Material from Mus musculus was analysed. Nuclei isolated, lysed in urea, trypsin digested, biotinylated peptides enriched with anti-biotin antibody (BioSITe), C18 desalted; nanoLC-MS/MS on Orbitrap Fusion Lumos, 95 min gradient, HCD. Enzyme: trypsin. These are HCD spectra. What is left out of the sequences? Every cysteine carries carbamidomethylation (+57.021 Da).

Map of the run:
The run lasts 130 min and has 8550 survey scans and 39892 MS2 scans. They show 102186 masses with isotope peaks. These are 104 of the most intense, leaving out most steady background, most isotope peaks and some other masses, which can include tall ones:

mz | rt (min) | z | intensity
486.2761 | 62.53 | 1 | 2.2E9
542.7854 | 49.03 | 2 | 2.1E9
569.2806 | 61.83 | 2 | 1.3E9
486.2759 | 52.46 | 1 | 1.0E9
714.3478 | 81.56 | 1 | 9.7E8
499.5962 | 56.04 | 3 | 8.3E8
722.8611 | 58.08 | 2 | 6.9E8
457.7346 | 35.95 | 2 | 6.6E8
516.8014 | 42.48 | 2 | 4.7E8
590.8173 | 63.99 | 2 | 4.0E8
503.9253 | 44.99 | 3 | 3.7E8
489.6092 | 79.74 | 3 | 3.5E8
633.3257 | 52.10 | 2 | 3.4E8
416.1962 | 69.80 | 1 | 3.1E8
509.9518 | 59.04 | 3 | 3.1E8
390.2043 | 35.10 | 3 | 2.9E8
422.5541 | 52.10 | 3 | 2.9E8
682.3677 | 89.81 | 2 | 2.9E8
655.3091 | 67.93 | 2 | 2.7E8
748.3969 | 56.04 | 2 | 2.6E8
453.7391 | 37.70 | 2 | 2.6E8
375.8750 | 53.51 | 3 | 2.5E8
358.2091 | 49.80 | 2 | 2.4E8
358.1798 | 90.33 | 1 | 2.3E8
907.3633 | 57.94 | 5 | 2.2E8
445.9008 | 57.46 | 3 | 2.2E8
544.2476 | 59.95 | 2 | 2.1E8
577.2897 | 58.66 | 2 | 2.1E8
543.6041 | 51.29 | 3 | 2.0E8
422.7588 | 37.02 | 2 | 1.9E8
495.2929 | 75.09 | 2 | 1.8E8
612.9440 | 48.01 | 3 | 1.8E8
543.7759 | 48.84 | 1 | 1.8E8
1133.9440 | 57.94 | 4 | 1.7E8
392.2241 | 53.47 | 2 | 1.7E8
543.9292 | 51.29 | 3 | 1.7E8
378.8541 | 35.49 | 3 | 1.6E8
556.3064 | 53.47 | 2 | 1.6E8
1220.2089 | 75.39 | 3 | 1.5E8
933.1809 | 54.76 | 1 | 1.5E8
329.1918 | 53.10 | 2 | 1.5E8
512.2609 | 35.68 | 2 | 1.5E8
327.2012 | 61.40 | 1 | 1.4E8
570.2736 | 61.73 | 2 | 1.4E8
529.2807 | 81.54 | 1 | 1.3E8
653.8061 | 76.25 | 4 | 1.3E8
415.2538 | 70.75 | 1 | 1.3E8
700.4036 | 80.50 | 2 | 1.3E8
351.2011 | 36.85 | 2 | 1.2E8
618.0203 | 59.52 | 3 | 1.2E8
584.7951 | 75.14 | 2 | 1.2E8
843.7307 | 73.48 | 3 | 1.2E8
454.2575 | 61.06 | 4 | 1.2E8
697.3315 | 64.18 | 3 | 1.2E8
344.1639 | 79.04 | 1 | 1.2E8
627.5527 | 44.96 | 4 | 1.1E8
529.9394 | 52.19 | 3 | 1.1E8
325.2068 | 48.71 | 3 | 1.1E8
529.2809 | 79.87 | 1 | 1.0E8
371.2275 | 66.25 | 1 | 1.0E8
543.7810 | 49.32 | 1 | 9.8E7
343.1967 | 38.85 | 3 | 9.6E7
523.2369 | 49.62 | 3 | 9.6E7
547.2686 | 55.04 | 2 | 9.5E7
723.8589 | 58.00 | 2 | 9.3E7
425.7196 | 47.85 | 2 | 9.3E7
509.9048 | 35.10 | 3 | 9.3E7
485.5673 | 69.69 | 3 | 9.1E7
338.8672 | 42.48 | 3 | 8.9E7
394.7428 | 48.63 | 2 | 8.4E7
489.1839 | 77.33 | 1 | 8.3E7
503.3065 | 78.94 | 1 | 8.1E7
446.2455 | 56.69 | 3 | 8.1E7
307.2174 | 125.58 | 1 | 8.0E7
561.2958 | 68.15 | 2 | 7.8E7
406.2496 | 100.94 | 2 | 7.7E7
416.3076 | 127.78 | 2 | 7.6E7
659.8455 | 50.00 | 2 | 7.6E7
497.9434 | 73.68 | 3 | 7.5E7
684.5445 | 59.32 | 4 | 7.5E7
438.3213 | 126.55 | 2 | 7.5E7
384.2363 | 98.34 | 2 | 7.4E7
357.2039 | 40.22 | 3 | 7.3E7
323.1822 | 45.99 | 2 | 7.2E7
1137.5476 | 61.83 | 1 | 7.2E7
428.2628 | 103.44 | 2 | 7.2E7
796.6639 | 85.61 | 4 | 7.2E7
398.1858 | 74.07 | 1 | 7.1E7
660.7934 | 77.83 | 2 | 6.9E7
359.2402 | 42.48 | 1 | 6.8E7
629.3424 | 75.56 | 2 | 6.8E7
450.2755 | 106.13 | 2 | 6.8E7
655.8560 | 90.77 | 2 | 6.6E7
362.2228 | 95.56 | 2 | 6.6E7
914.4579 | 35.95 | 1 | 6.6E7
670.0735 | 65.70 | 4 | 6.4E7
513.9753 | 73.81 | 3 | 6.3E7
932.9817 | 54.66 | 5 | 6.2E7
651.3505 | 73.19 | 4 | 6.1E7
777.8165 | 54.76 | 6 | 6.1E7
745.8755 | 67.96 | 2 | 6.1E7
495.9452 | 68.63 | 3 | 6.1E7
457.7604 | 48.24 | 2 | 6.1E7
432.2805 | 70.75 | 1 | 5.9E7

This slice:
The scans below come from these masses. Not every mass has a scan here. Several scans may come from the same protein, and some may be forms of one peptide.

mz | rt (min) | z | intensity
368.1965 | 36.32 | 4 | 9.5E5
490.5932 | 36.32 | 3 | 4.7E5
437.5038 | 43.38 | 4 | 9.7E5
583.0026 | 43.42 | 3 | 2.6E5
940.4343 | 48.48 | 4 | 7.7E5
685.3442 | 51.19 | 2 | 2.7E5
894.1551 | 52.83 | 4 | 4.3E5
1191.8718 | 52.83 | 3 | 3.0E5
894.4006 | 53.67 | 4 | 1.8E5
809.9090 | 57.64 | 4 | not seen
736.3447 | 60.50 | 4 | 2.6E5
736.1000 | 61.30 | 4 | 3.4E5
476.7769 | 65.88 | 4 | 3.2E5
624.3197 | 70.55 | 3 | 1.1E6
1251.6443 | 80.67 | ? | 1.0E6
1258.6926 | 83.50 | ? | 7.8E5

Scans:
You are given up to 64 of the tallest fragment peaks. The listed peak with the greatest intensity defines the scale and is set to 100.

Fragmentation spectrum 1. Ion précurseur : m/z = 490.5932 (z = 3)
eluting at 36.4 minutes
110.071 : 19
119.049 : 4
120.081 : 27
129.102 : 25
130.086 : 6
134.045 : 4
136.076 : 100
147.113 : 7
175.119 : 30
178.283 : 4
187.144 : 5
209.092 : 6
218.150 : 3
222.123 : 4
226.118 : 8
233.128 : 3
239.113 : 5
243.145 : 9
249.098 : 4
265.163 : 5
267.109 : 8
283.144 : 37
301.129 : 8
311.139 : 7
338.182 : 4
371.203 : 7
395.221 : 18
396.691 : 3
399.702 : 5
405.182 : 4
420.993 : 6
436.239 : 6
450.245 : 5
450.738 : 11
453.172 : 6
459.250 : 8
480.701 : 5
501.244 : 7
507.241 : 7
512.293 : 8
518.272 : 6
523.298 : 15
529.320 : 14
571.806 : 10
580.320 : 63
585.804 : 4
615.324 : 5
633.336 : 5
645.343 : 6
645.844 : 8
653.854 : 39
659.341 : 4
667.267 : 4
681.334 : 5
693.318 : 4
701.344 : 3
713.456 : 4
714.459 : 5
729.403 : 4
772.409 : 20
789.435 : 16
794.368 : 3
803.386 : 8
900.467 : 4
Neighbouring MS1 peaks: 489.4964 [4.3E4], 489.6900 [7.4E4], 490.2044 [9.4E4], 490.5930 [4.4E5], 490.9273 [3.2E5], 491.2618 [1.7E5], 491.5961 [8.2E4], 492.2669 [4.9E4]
Matched peaks: 136.076 imm(Y), 580.320 y9^2+, 653.854 y10^2+, 283.144 a2, 175.119 y1, 120.081 imm(F), 772.409 y6-NH3, 395.221 y6^2+, 789.435 y6, 523.298 y8^2+, 529.320 y4, 450.738 y7-NH3^2+, 571.806 y9-NH3^2+, 243.145 int(NK), 459.250 y7^2+, 226.118 int(QP), 512.293 y4-NH3, 645.844 y10-NH3^2+ isotope, 371.203 int(NKQ), 311.139 b2, 436.239 y10^3+, 645.343 y10-NH3^2+, 518.272 int(FNKQ), 450.245 y7-H2O^2+, 681.334 b5, 265.163 y4^2+, 615.324 int(PYPTR), 900.467 y7-NH3, 338.182 y5-NH3^2+
Candidates:
* YFNKQPYPTRR | secure

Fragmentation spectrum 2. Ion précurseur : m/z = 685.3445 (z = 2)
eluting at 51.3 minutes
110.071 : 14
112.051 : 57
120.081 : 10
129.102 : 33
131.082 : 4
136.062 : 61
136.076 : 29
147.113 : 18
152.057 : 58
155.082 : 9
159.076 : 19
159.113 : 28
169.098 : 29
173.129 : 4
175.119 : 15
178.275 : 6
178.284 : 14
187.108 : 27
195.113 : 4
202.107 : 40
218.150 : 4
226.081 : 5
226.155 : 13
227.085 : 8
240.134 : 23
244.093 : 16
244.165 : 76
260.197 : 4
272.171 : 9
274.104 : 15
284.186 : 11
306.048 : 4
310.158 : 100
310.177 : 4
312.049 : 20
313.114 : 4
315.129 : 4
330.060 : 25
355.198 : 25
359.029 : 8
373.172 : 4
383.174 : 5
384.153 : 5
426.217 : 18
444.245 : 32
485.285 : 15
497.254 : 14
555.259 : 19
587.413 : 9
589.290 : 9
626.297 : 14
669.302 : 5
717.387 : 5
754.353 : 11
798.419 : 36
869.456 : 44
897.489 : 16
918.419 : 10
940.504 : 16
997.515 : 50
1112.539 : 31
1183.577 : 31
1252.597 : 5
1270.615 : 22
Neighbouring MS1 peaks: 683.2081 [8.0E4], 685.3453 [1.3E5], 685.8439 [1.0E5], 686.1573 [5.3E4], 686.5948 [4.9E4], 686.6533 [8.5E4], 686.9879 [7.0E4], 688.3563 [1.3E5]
Matched peaks: 244.165 y2, 997.515 y8, 869.456 y6, 798.419 y5, 129.102 y1-H2O, 444.245 y4, 1112.539 y9, 1183.577 y10, 169.098 b2-H2O, 159.113 a2, 187.108 b2, 355.198 y3-H2O, 240.134 b3-H2O, 1270.615 y11, 555.259 int(K[+226.0776]AE), 159.076 int(SA), 147.113 y1, 426.217 int(AK[+226.0776]), 244.093 int(ADG), 274.104 int(SAD), 497.254 int(AAK[+226.0776]), 626.297 int(AK[+226.0776]AE), 226.155 y2-H2O, 1252.597 y11-H2O, 373.172 b4, 131.082 int(SA-CO), 315.129 int(ADGA)
Candidates:
* VSADGAAK[+226.0776]AEPK | probable

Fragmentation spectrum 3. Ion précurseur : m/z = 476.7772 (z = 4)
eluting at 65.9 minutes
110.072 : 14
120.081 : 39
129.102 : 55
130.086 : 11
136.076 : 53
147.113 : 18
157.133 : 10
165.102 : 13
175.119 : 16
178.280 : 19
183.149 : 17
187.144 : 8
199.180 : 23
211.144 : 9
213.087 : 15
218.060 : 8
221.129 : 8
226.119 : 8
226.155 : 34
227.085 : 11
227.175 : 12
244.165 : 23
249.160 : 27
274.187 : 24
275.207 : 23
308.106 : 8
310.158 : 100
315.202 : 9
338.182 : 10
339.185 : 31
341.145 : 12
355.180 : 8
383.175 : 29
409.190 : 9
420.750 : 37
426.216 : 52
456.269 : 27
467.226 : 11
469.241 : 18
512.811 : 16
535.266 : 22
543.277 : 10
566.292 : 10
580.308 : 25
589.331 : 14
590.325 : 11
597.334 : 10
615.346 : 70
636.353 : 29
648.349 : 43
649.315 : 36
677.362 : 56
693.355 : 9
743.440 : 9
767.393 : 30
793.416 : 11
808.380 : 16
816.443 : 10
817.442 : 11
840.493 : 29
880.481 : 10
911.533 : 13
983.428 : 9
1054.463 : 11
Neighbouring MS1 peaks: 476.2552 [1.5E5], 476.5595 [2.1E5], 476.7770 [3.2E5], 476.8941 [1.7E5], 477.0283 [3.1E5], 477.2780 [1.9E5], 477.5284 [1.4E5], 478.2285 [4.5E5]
Matched peaks: 615.346 y5, 129.102 y1-H2O, 426.216 b2, 420.750 y7^2+, 767.393 b5, 636.353 b4, 840.493 y7, 456.269 y8^2+, 275.207 y2, 147.113 y1, 469.241 int(KPQD), 512.811 y9^2+, 911.533 y8, 341.145 int(PQD), 130.086 y1-NH3, 566.292 int(PKPQD), 597.334 y5-H2O, 880.481 b6, 743.440 y6, 409.190 b2-NH3
Candidates:
* AK[+226.0776]PLMLIAPKPQDKK | probable

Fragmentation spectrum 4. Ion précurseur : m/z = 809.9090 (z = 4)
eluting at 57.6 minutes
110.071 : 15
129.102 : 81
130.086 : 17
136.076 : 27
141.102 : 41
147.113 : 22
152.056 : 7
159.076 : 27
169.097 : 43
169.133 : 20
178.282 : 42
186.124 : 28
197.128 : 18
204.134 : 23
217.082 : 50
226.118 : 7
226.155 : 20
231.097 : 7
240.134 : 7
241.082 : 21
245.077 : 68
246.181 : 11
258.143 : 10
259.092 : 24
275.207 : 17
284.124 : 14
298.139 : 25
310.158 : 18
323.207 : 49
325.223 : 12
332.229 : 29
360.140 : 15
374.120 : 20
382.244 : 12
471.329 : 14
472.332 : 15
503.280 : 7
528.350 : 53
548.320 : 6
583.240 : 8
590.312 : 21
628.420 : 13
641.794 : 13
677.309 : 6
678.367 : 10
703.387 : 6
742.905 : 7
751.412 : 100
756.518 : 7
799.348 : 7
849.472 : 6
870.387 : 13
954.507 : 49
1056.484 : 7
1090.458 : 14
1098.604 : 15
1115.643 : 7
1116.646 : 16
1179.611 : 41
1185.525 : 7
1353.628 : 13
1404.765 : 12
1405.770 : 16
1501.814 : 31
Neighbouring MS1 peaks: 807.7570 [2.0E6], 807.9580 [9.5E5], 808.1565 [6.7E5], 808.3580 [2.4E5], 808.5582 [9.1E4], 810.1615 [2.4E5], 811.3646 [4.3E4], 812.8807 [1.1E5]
Matched peaks: 751.412 y11^2+, 129.102 y1-H2O, 954.507 y6, 323.207 int(PPK), 1179.611 y8, 1501.814 y11, 159.076 a2, 136.076 imm(Y), 298.139 int(PAE), 147.113 y1, 590.312 y8^2+, 130.086 y1-NH3, 1405.770 y10 isotope, 110.071 imm(H), 284.124 b3, 1404.765 y10, 258.143 y2-H2O, 240.134 int(APA), 742.905 y11-NH3^2+, 503.280 y4, 849.472 y13^2+, 548.320 int(PPKPQ)
Candidates:
* DAPAESVAYHAQNNAPVPPKPQPK[+226.0776]VQEK | uncertain

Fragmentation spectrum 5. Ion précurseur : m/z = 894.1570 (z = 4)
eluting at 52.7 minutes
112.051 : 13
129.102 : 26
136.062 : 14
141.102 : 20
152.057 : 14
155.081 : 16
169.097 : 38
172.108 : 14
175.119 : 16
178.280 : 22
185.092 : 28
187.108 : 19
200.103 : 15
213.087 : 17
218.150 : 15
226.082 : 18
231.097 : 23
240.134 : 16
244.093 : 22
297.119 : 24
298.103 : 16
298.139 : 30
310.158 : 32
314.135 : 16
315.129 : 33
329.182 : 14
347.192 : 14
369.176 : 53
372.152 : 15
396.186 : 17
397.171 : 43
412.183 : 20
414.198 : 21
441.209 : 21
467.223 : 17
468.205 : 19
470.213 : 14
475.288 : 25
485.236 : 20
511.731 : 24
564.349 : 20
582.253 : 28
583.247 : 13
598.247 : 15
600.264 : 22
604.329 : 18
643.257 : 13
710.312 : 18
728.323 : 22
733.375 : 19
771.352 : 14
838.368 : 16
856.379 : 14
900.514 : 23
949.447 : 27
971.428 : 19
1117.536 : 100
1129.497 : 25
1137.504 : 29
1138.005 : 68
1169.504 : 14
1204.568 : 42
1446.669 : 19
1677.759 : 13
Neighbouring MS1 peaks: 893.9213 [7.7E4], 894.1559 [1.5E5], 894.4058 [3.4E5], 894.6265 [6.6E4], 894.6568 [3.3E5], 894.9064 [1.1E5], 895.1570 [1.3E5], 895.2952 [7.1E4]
Matched peaks: 1117.536 y10, 1138.005 y21^2+ isotope, 397.171 b4-NH3, 1204.568 y11, 169.097 int(PA), 315.129 b3, 298.139 int(PAE), 1137.504 y21^2+, 582.253 b6-H2O, 185.092 int(SP), 949.447 y8, 129.102 y1-H2O, 475.288 y4, 297.119 b3-H2O, 231.097 int(TE), 728.323 b7, 244.093 int(DQ), 600.264 b6, 414.198 b4, 412.183 int(PAEN), 485.236 b5, 141.102 int(PA-CO), 468.205 b5-NH3, 1446.669 y13, 733.375 y6, 604.329 y5, 710.312 b7-H2O, 213.087 int(TE-H2O), 396.186 b4-H2O, 467.223 b5-H2O, 298.103 b3-NH3, 838.368 b8-H2O, 372.152 int(DQQ), 200.103 b2, 218.150 y2, 598.247 int(PAENGE), 1169.504 b11-H2O, 347.192 y3, 172.108 a2, 329.182 y3-H2O, 856.379 b8, 643.257 int(PASEEE)
Candidates:
* QADVADQQTTELPAENGETENQSPASEEEKEAK | secure

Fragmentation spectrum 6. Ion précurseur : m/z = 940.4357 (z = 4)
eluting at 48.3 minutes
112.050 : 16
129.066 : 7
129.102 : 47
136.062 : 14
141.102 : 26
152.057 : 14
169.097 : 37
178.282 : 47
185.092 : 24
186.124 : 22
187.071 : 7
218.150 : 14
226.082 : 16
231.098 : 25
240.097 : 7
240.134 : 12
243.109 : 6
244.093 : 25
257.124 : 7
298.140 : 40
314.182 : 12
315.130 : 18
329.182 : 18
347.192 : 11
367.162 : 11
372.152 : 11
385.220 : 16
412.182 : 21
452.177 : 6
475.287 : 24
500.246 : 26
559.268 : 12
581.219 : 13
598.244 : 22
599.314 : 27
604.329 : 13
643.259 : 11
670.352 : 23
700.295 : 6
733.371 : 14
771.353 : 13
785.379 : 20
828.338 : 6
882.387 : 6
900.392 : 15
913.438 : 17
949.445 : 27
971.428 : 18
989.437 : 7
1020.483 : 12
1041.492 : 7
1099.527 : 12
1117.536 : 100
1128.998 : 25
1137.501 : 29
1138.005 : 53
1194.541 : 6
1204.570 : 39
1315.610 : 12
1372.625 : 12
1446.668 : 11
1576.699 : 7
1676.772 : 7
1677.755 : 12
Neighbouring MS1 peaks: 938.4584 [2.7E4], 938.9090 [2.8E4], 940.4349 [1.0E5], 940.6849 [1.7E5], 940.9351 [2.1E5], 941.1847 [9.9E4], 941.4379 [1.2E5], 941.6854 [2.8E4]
Compared with scan 5, this peptide measures about 185.11 Da heavier. The peaks in common include that scan's y4, y5, y6, y8, y10, y11, y13 and y21^2+. Shifted by that mass: scan 5's b2 to 385.220 (b4 here), b3 to 500.246 (b5 here), b4 to 599.314 (b6 here), b5 to 670.352 (b7 here), b6 to 785.379 (b8 here).
Matched peaks: 1117.536 y10, 1138.005 y21^2+ isotope, 129.102 y1-H2O, 298.140 int(PAE), 1204.570 y11, 169.097 b2-NH3, 1137.501 y21^2+, 599.314 b6, 949.445 y8, 500.246 b5, 1128.998 y21-NH3^2+, 231.098 int(TE), 244.093 int(DQ), 185.092 int(SP), 475.287 y4, 670.352 b7, 186.124 b2, 598.244 int(PAENGE), 412.182 int(PAEN), 785.379 b8, 315.130 int(QAD), 329.182 y3-H2O, 913.438 b9, 385.220 b4, 733.371 y6, 218.150 y2, 604.329 y5, 559.268 y10^2+, 1099.527 y10-H2O, 1020.483 y9, 1372.625 b13, 314.182 b3, 1315.610 y12-NH3, 1446.668 y13, 372.152 int(DQQ), 347.192 y3, 643.259 int(PASEEE), 187.071 int(AD), 257.124 int(QQ), 1676.772 y15, 1041.492 b10, 243.109 int(NQ)
Candidates:
* GKQADVADQQTTELPAENGETENQSPASEEEKEAK | secure

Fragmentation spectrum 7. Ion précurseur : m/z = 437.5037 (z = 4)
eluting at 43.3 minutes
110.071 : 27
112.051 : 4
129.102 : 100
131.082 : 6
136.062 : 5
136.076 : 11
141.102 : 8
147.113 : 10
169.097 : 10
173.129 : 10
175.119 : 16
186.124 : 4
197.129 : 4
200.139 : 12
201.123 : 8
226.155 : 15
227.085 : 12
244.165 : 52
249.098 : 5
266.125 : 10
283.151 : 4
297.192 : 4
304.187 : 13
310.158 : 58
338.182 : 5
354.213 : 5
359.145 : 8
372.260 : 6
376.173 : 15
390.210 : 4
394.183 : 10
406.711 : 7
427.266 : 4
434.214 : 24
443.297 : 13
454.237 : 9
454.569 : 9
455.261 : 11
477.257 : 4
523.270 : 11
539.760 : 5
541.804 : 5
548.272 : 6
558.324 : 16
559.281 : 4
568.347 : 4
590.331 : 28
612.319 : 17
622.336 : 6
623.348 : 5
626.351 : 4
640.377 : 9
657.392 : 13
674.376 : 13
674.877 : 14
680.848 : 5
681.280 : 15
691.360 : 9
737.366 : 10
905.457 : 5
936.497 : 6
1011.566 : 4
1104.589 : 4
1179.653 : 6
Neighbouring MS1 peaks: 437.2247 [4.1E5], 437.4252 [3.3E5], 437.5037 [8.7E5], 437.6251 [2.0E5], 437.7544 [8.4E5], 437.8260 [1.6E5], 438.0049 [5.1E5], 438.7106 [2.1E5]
Matched peaks: 129.102 y1-H2O, 244.165 y2, 590.331 y9^2+, 558.324 y5, 226.155 y2-H2O, 674.877 y11^2+ isotope, 657.392 y6, 674.376 y11^2+, 443.297 y4, 523.270 int(PAK[+226.0776]), 737.366 int(PAK[+226.0776]VD), 173.129 a2, 147.113 y1, 691.360 int(PAPAK[+226.0776]), 201.123 b2, 622.336 int(PAK[+226.0776]V), 1179.653 y9, 372.260 y3, 541.804 y8^2+, 1011.566 y7, 297.192 int(AKP), 568.347 b6
Candidates:
* LSAKPAPAK[+226.0776]VDAKPK | probable

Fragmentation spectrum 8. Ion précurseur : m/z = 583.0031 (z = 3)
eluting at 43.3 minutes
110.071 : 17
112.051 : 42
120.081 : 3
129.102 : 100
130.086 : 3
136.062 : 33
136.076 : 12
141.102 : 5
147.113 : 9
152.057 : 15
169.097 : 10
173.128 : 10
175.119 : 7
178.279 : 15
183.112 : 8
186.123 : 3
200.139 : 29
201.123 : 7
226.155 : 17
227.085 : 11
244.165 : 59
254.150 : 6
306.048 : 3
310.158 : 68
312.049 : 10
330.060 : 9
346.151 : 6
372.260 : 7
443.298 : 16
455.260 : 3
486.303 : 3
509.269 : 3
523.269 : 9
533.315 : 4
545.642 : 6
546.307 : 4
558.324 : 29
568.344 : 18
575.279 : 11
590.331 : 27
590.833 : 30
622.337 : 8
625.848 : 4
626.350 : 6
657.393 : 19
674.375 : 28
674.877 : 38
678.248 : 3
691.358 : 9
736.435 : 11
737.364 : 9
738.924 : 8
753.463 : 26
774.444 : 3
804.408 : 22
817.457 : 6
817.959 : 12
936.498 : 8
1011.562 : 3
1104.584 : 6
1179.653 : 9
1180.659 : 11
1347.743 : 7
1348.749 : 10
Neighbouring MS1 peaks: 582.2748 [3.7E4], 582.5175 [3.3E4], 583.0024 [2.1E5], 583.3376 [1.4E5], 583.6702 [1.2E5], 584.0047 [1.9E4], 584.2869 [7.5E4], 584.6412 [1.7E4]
Same neutral mass as scan 7, at another charge and at about the same time. Recurring here: that scan's y3, y4, y5, y6, y7, y9, y9^2+ and y11^2+.
Matched peaks: 129.102 y1-H2O, 244.165 y2, 674.877 y11^2+ isotope, 590.833 y9^2+ isotope, 558.324 y5, 674.375 y11^2+, 590.331 y9^2+, 657.393 y6, 568.344 b6, 226.155 y2-H2O, 443.298 y4, 817.959 y14^2+ isotope, 736.435 b8, 1180.659 y9 isotope, 1348.749 y11 isotope, 173.128 a2, 147.113 y1, 523.269 int(PAK[+226.0776]), 691.358 int(PAPAK[+226.0776]), 737.364 int(PAK[+226.0776]VD), 1179.653 y9, 622.337 int(PAK[+226.0776]V), 183.112 b2-H2O, 1347.743 y11, 201.123 b2, 372.260 y3, 254.150 b3-H2O, 817.457 y14^2+, 625.848 y10^2+, 130.086 y1-NH3, 1011.562 y7
Candidates:
* LSAKPAPAK[+226.0776]VDAKPK | probable

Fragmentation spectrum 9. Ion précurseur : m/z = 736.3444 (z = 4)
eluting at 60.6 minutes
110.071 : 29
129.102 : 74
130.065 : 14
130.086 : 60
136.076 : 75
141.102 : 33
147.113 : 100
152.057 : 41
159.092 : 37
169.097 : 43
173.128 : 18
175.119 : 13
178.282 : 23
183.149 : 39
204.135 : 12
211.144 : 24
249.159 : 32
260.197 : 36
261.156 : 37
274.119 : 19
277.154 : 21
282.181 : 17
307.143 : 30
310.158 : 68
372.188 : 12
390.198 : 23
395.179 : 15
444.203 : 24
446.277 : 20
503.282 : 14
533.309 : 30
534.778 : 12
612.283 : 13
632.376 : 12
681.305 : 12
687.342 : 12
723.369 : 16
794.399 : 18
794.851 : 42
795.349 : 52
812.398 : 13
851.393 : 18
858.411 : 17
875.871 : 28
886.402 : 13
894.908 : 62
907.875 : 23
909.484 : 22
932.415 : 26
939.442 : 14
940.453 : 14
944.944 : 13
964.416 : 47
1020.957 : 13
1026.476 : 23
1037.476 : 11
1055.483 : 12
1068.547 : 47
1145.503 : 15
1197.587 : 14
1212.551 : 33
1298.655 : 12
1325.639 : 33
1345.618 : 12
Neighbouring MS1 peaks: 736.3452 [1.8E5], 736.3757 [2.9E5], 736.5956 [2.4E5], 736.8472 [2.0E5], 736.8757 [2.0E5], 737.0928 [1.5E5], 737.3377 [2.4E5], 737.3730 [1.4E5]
Matched peaks: 147.113 y1, 129.102 y1-H2O, 894.908 y15^2+, 130.086 y1-NH3, 795.349 y13^2+ isotope, 794.851 y13^2+, 307.143 y2, 110.071 imm(H), 444.203 y3, 851.393 y14^2+, 612.283 b4, 812.398 b6, 886.402 y15-NH3^2+, 1055.483 b9, 681.305 b5-H2O, 1037.476 b9-H2O
Candidates:
* AGEK[+226.0776]SLN[+0.9840]GAVSLGTNAREECNIHCK | uncertain

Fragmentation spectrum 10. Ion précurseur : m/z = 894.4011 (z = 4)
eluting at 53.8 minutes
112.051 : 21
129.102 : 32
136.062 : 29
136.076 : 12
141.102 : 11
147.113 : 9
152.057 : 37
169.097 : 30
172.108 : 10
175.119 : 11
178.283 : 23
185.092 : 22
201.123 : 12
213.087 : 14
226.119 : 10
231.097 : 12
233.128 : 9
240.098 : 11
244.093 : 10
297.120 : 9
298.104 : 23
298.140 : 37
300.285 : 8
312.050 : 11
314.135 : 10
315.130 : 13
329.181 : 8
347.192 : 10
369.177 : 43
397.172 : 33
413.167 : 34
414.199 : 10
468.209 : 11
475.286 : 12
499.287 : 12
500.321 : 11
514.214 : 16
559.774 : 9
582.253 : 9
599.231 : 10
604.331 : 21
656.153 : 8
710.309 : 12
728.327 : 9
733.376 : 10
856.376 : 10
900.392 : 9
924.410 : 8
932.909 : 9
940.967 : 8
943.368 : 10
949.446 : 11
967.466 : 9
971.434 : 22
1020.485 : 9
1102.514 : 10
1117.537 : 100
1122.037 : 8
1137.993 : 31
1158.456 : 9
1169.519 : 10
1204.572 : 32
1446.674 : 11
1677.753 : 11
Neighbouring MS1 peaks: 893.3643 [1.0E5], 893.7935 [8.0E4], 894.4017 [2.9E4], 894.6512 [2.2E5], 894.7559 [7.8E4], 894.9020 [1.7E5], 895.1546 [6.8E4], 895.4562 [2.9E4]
Relative to scan 5, the neutral mass is about 0.98 Da heavier. Recurring here: that scan's y3, y4, y5, y6, y8, y10, y11 and y13. Moved by the same mass, divided by the ion's charge: scan 5's y21^2+ to 1137.993.
Matched peaks: 1117.537 y10, 298.140 int(PAE), 413.167 int(PAEN[+0.9840]), 397.172 b4-NH3, 1204.572 y11, 129.102 y1-H2O, 1137.993 y21^2+, 169.097 int(PA), 298.104 b3-NH3, 185.092 int(SP), 604.331 y5, 514.214 int(PASEE), 213.087 int(TE-H2O), 315.130 b3, 710.309 b7-H2O, 475.286 y4, 201.123 y2-NH3, 231.097 int(TE), 949.446 y8, 1446.674 y13, 468.209 b5-NH3, 141.102 int(PA-CO), 599.231 int(PAEN[+0.9840]GE), 1169.519 b11-H2O, 856.376 b8, 347.192 y3, 244.093 int(DQ), 414.199 b4, 172.108 a2, 733.376 y6, 147.113 y1, 297.120 b3-H2O, 582.253 b6-H2O, 728.327 b7, 1020.485 y9, 329.181 y3-H2O
Candidates:
* QADVADQQTTELPAEN[+0.9840]GETENQSPASEEEKEAK | favoured
* QADVADQQTTELPAENGETEN[+0.9840]QSPASEEEKEAK | outside chance
Same sequence; the site is what is uncertain.

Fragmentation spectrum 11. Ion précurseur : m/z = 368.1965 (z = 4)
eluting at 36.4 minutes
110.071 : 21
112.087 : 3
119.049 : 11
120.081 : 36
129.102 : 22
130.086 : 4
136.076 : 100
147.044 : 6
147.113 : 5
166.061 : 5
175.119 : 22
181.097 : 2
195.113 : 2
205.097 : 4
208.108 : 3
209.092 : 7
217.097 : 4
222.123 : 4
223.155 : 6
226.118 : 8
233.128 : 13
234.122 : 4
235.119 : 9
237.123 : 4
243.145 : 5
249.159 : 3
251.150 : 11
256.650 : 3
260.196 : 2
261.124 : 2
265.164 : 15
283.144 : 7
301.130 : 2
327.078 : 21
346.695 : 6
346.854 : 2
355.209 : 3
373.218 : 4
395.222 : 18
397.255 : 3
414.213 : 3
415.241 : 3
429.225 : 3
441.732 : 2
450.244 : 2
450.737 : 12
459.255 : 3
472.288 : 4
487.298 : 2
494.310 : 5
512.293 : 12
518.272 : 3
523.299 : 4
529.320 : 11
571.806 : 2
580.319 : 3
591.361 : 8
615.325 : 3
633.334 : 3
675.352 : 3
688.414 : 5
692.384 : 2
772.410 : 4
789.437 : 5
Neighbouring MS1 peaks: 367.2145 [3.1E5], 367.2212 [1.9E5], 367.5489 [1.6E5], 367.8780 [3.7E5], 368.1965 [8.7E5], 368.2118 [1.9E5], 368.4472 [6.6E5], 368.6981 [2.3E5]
The same neutral mass as scan 1, in a different charge state and at about the same time. Recurring here: scan 1's y1, y4, y4^2+, y6, y6^2+, y7^2+, y8^2+ and y9^2+.
Matched peaks: 136.076 imm(Y), 120.081 imm(F), 175.119 y1, 395.222 y6^2+, 265.164 y4^2+, 233.128 int(PY-CO), 450.737 y7-NH3^2+, 512.293 y4-NH3, 529.320 y4, 226.118 int(QP), 283.144 a2, 346.695 y5^2+, 789.437 y6, 243.145 int(NK), 772.410 y6-NH3, 523.299 y8^2+, 580.319 y9^2+, 256.650 y4-NH3^2+, 415.241 y3-NH3, 518.272 int(FNKQ), 112.087 imm(R-NH3), 459.255 y7^2+, 615.325 int(PYPTR), 675.352 y5-NH3, 355.209 int(PTR), 261.124 int(PY), 450.244 y7-H2O^2+, 692.384 y5, 571.806 y9-NH3^2+
Candidates:
* YFNKQPYPTRR | secure

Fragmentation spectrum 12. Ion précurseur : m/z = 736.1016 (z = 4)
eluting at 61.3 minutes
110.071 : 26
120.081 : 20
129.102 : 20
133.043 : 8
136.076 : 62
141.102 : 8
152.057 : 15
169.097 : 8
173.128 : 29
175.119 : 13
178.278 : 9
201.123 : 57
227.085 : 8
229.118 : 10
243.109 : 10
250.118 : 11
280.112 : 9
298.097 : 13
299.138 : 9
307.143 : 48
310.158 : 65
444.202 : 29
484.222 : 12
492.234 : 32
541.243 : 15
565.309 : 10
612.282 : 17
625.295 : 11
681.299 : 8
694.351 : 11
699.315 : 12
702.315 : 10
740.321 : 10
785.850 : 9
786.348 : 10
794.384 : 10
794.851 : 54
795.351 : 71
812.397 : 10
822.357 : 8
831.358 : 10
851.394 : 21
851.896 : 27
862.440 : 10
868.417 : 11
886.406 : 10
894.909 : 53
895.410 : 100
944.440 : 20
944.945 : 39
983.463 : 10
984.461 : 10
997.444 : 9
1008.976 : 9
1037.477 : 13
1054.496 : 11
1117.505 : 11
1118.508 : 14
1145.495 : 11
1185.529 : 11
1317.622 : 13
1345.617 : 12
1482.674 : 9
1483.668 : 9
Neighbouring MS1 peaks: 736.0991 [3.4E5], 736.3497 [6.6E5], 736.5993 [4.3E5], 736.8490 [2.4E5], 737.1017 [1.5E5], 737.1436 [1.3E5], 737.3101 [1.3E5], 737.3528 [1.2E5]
Matched peaks: no assignments
Candidates: no peptide assigned

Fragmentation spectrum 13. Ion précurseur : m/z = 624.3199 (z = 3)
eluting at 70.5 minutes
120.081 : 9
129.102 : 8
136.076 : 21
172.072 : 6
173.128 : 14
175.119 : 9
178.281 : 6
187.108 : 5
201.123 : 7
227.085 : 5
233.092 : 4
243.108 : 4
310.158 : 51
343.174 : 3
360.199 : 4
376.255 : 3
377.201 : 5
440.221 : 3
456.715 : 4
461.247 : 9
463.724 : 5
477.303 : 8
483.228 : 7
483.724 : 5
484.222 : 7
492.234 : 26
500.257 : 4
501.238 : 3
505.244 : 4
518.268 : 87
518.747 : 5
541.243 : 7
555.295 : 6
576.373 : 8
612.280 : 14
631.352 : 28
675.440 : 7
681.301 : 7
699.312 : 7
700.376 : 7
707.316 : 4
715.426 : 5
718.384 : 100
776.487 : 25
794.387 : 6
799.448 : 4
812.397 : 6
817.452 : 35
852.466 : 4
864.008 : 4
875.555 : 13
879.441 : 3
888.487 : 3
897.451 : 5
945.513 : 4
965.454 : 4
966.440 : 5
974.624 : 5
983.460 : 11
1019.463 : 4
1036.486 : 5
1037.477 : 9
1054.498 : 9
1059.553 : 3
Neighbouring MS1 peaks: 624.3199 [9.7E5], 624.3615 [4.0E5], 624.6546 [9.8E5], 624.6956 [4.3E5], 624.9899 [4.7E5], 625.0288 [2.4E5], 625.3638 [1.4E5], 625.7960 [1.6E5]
Matched peaks: 718.384 y7, 518.268 y5, 817.452 y8, 631.352 y6, 492.234 b8^2+, 612.280 b4, 173.128 int(SL-CO), 983.460 b8, 461.247 y4, 175.119 y1, 1054.498 b9, 1037.477 b9-NH3, 681.301 b5-H2O, 484.222 int(EK[+226.0776]), 541.243 int(GEK[+226.0776]), 699.312 b5, 483.228 b8-H2O^2+, 700.376 y7-H2O, 201.123 int(SL), 812.397 b6, 794.387 b6-H2O, 555.295 int(K[+226.0776]SL), 172.072 int(NG), 463.724 b7^2+, 483.724 b8-NH3^2+, 518.747 b9-H2O^2+, 966.440 b8-NH3, 187.108 int(VS), 1036.486 b9-H2O, 965.454 b8-H2O, 945.513 y10, 500.257 y5-H2O, 360.199 y3, 243.108 int(NGA), 799.448 y8-H2O, 343.174 y3-NH3, 501.238 y5-NH3, 888.487 y9, 1059.553 y11
Candidates:
* AGEK[+226.0776]SLNGAVSLGTNAR | probable

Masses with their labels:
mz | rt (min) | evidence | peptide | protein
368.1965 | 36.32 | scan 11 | YFNKQPYPTRR | Adnp
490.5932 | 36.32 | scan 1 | YFNKQPYPTRR | Adnp
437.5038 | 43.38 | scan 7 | LSAKPAPAK[+226.0776]VDAKPK | Hmgn1
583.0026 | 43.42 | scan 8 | LSAKPAPAK[+226.0776]VDAKPK | Hmgn1
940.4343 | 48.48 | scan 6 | GKQADVADQQTTELPAENGETENQSPASEEEKEAK | Hmgn1
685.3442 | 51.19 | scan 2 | VSADGAAK[+226.0776]AEPK | Hmgn1
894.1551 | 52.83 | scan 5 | QADVADQQTTELPAENGETENQSPASEEEKEAK | Hmgn1
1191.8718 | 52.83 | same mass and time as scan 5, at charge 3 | QADVADQQTTELPAENGETENQSPASEEEKEAK | Hmgn1
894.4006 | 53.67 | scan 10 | QADVADQQTTELPAEN[+0.9840]GETENQSPASEEEKEAK (site uncertain) | Hmgn1
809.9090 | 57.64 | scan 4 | DAPAESVAYHAQNNAPVPPKPQPK[+226.0776]VQEK (only a guess) | Adnp, if the peptide is right
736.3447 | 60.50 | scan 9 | AGEK[+226.0776]SLN[+0.9840]GAVSLGTNAREECNIHCK (only a guess) | Adnp, if the peptide is right
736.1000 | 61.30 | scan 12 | no label | -
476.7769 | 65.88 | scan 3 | AK[+226.0776]PLMLIAPKPQDKK | Adnp
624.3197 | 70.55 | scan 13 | AGEK[+226.0776]SLNGAVSLGTNAR | Adnp
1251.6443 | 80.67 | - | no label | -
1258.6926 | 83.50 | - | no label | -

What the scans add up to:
- Scans 1, 3, 11 and 13: 3 peptides of Activity-dependent neuroprotector homeobox protein (Adnp, Q9Z103). These scans cover residues 200-216, 265-279 and 773-783 of its 1108 residues. Scans 4 and 9 may belong here too.
- Scans 2, 5, 6, 7, 8 and 10: 4 peptides of Non-histone chromosomal protein HMG-14 (Hmgn1, P18608). These scans cover residues 6-17, 23-37 and 60-94 of its 96 residues.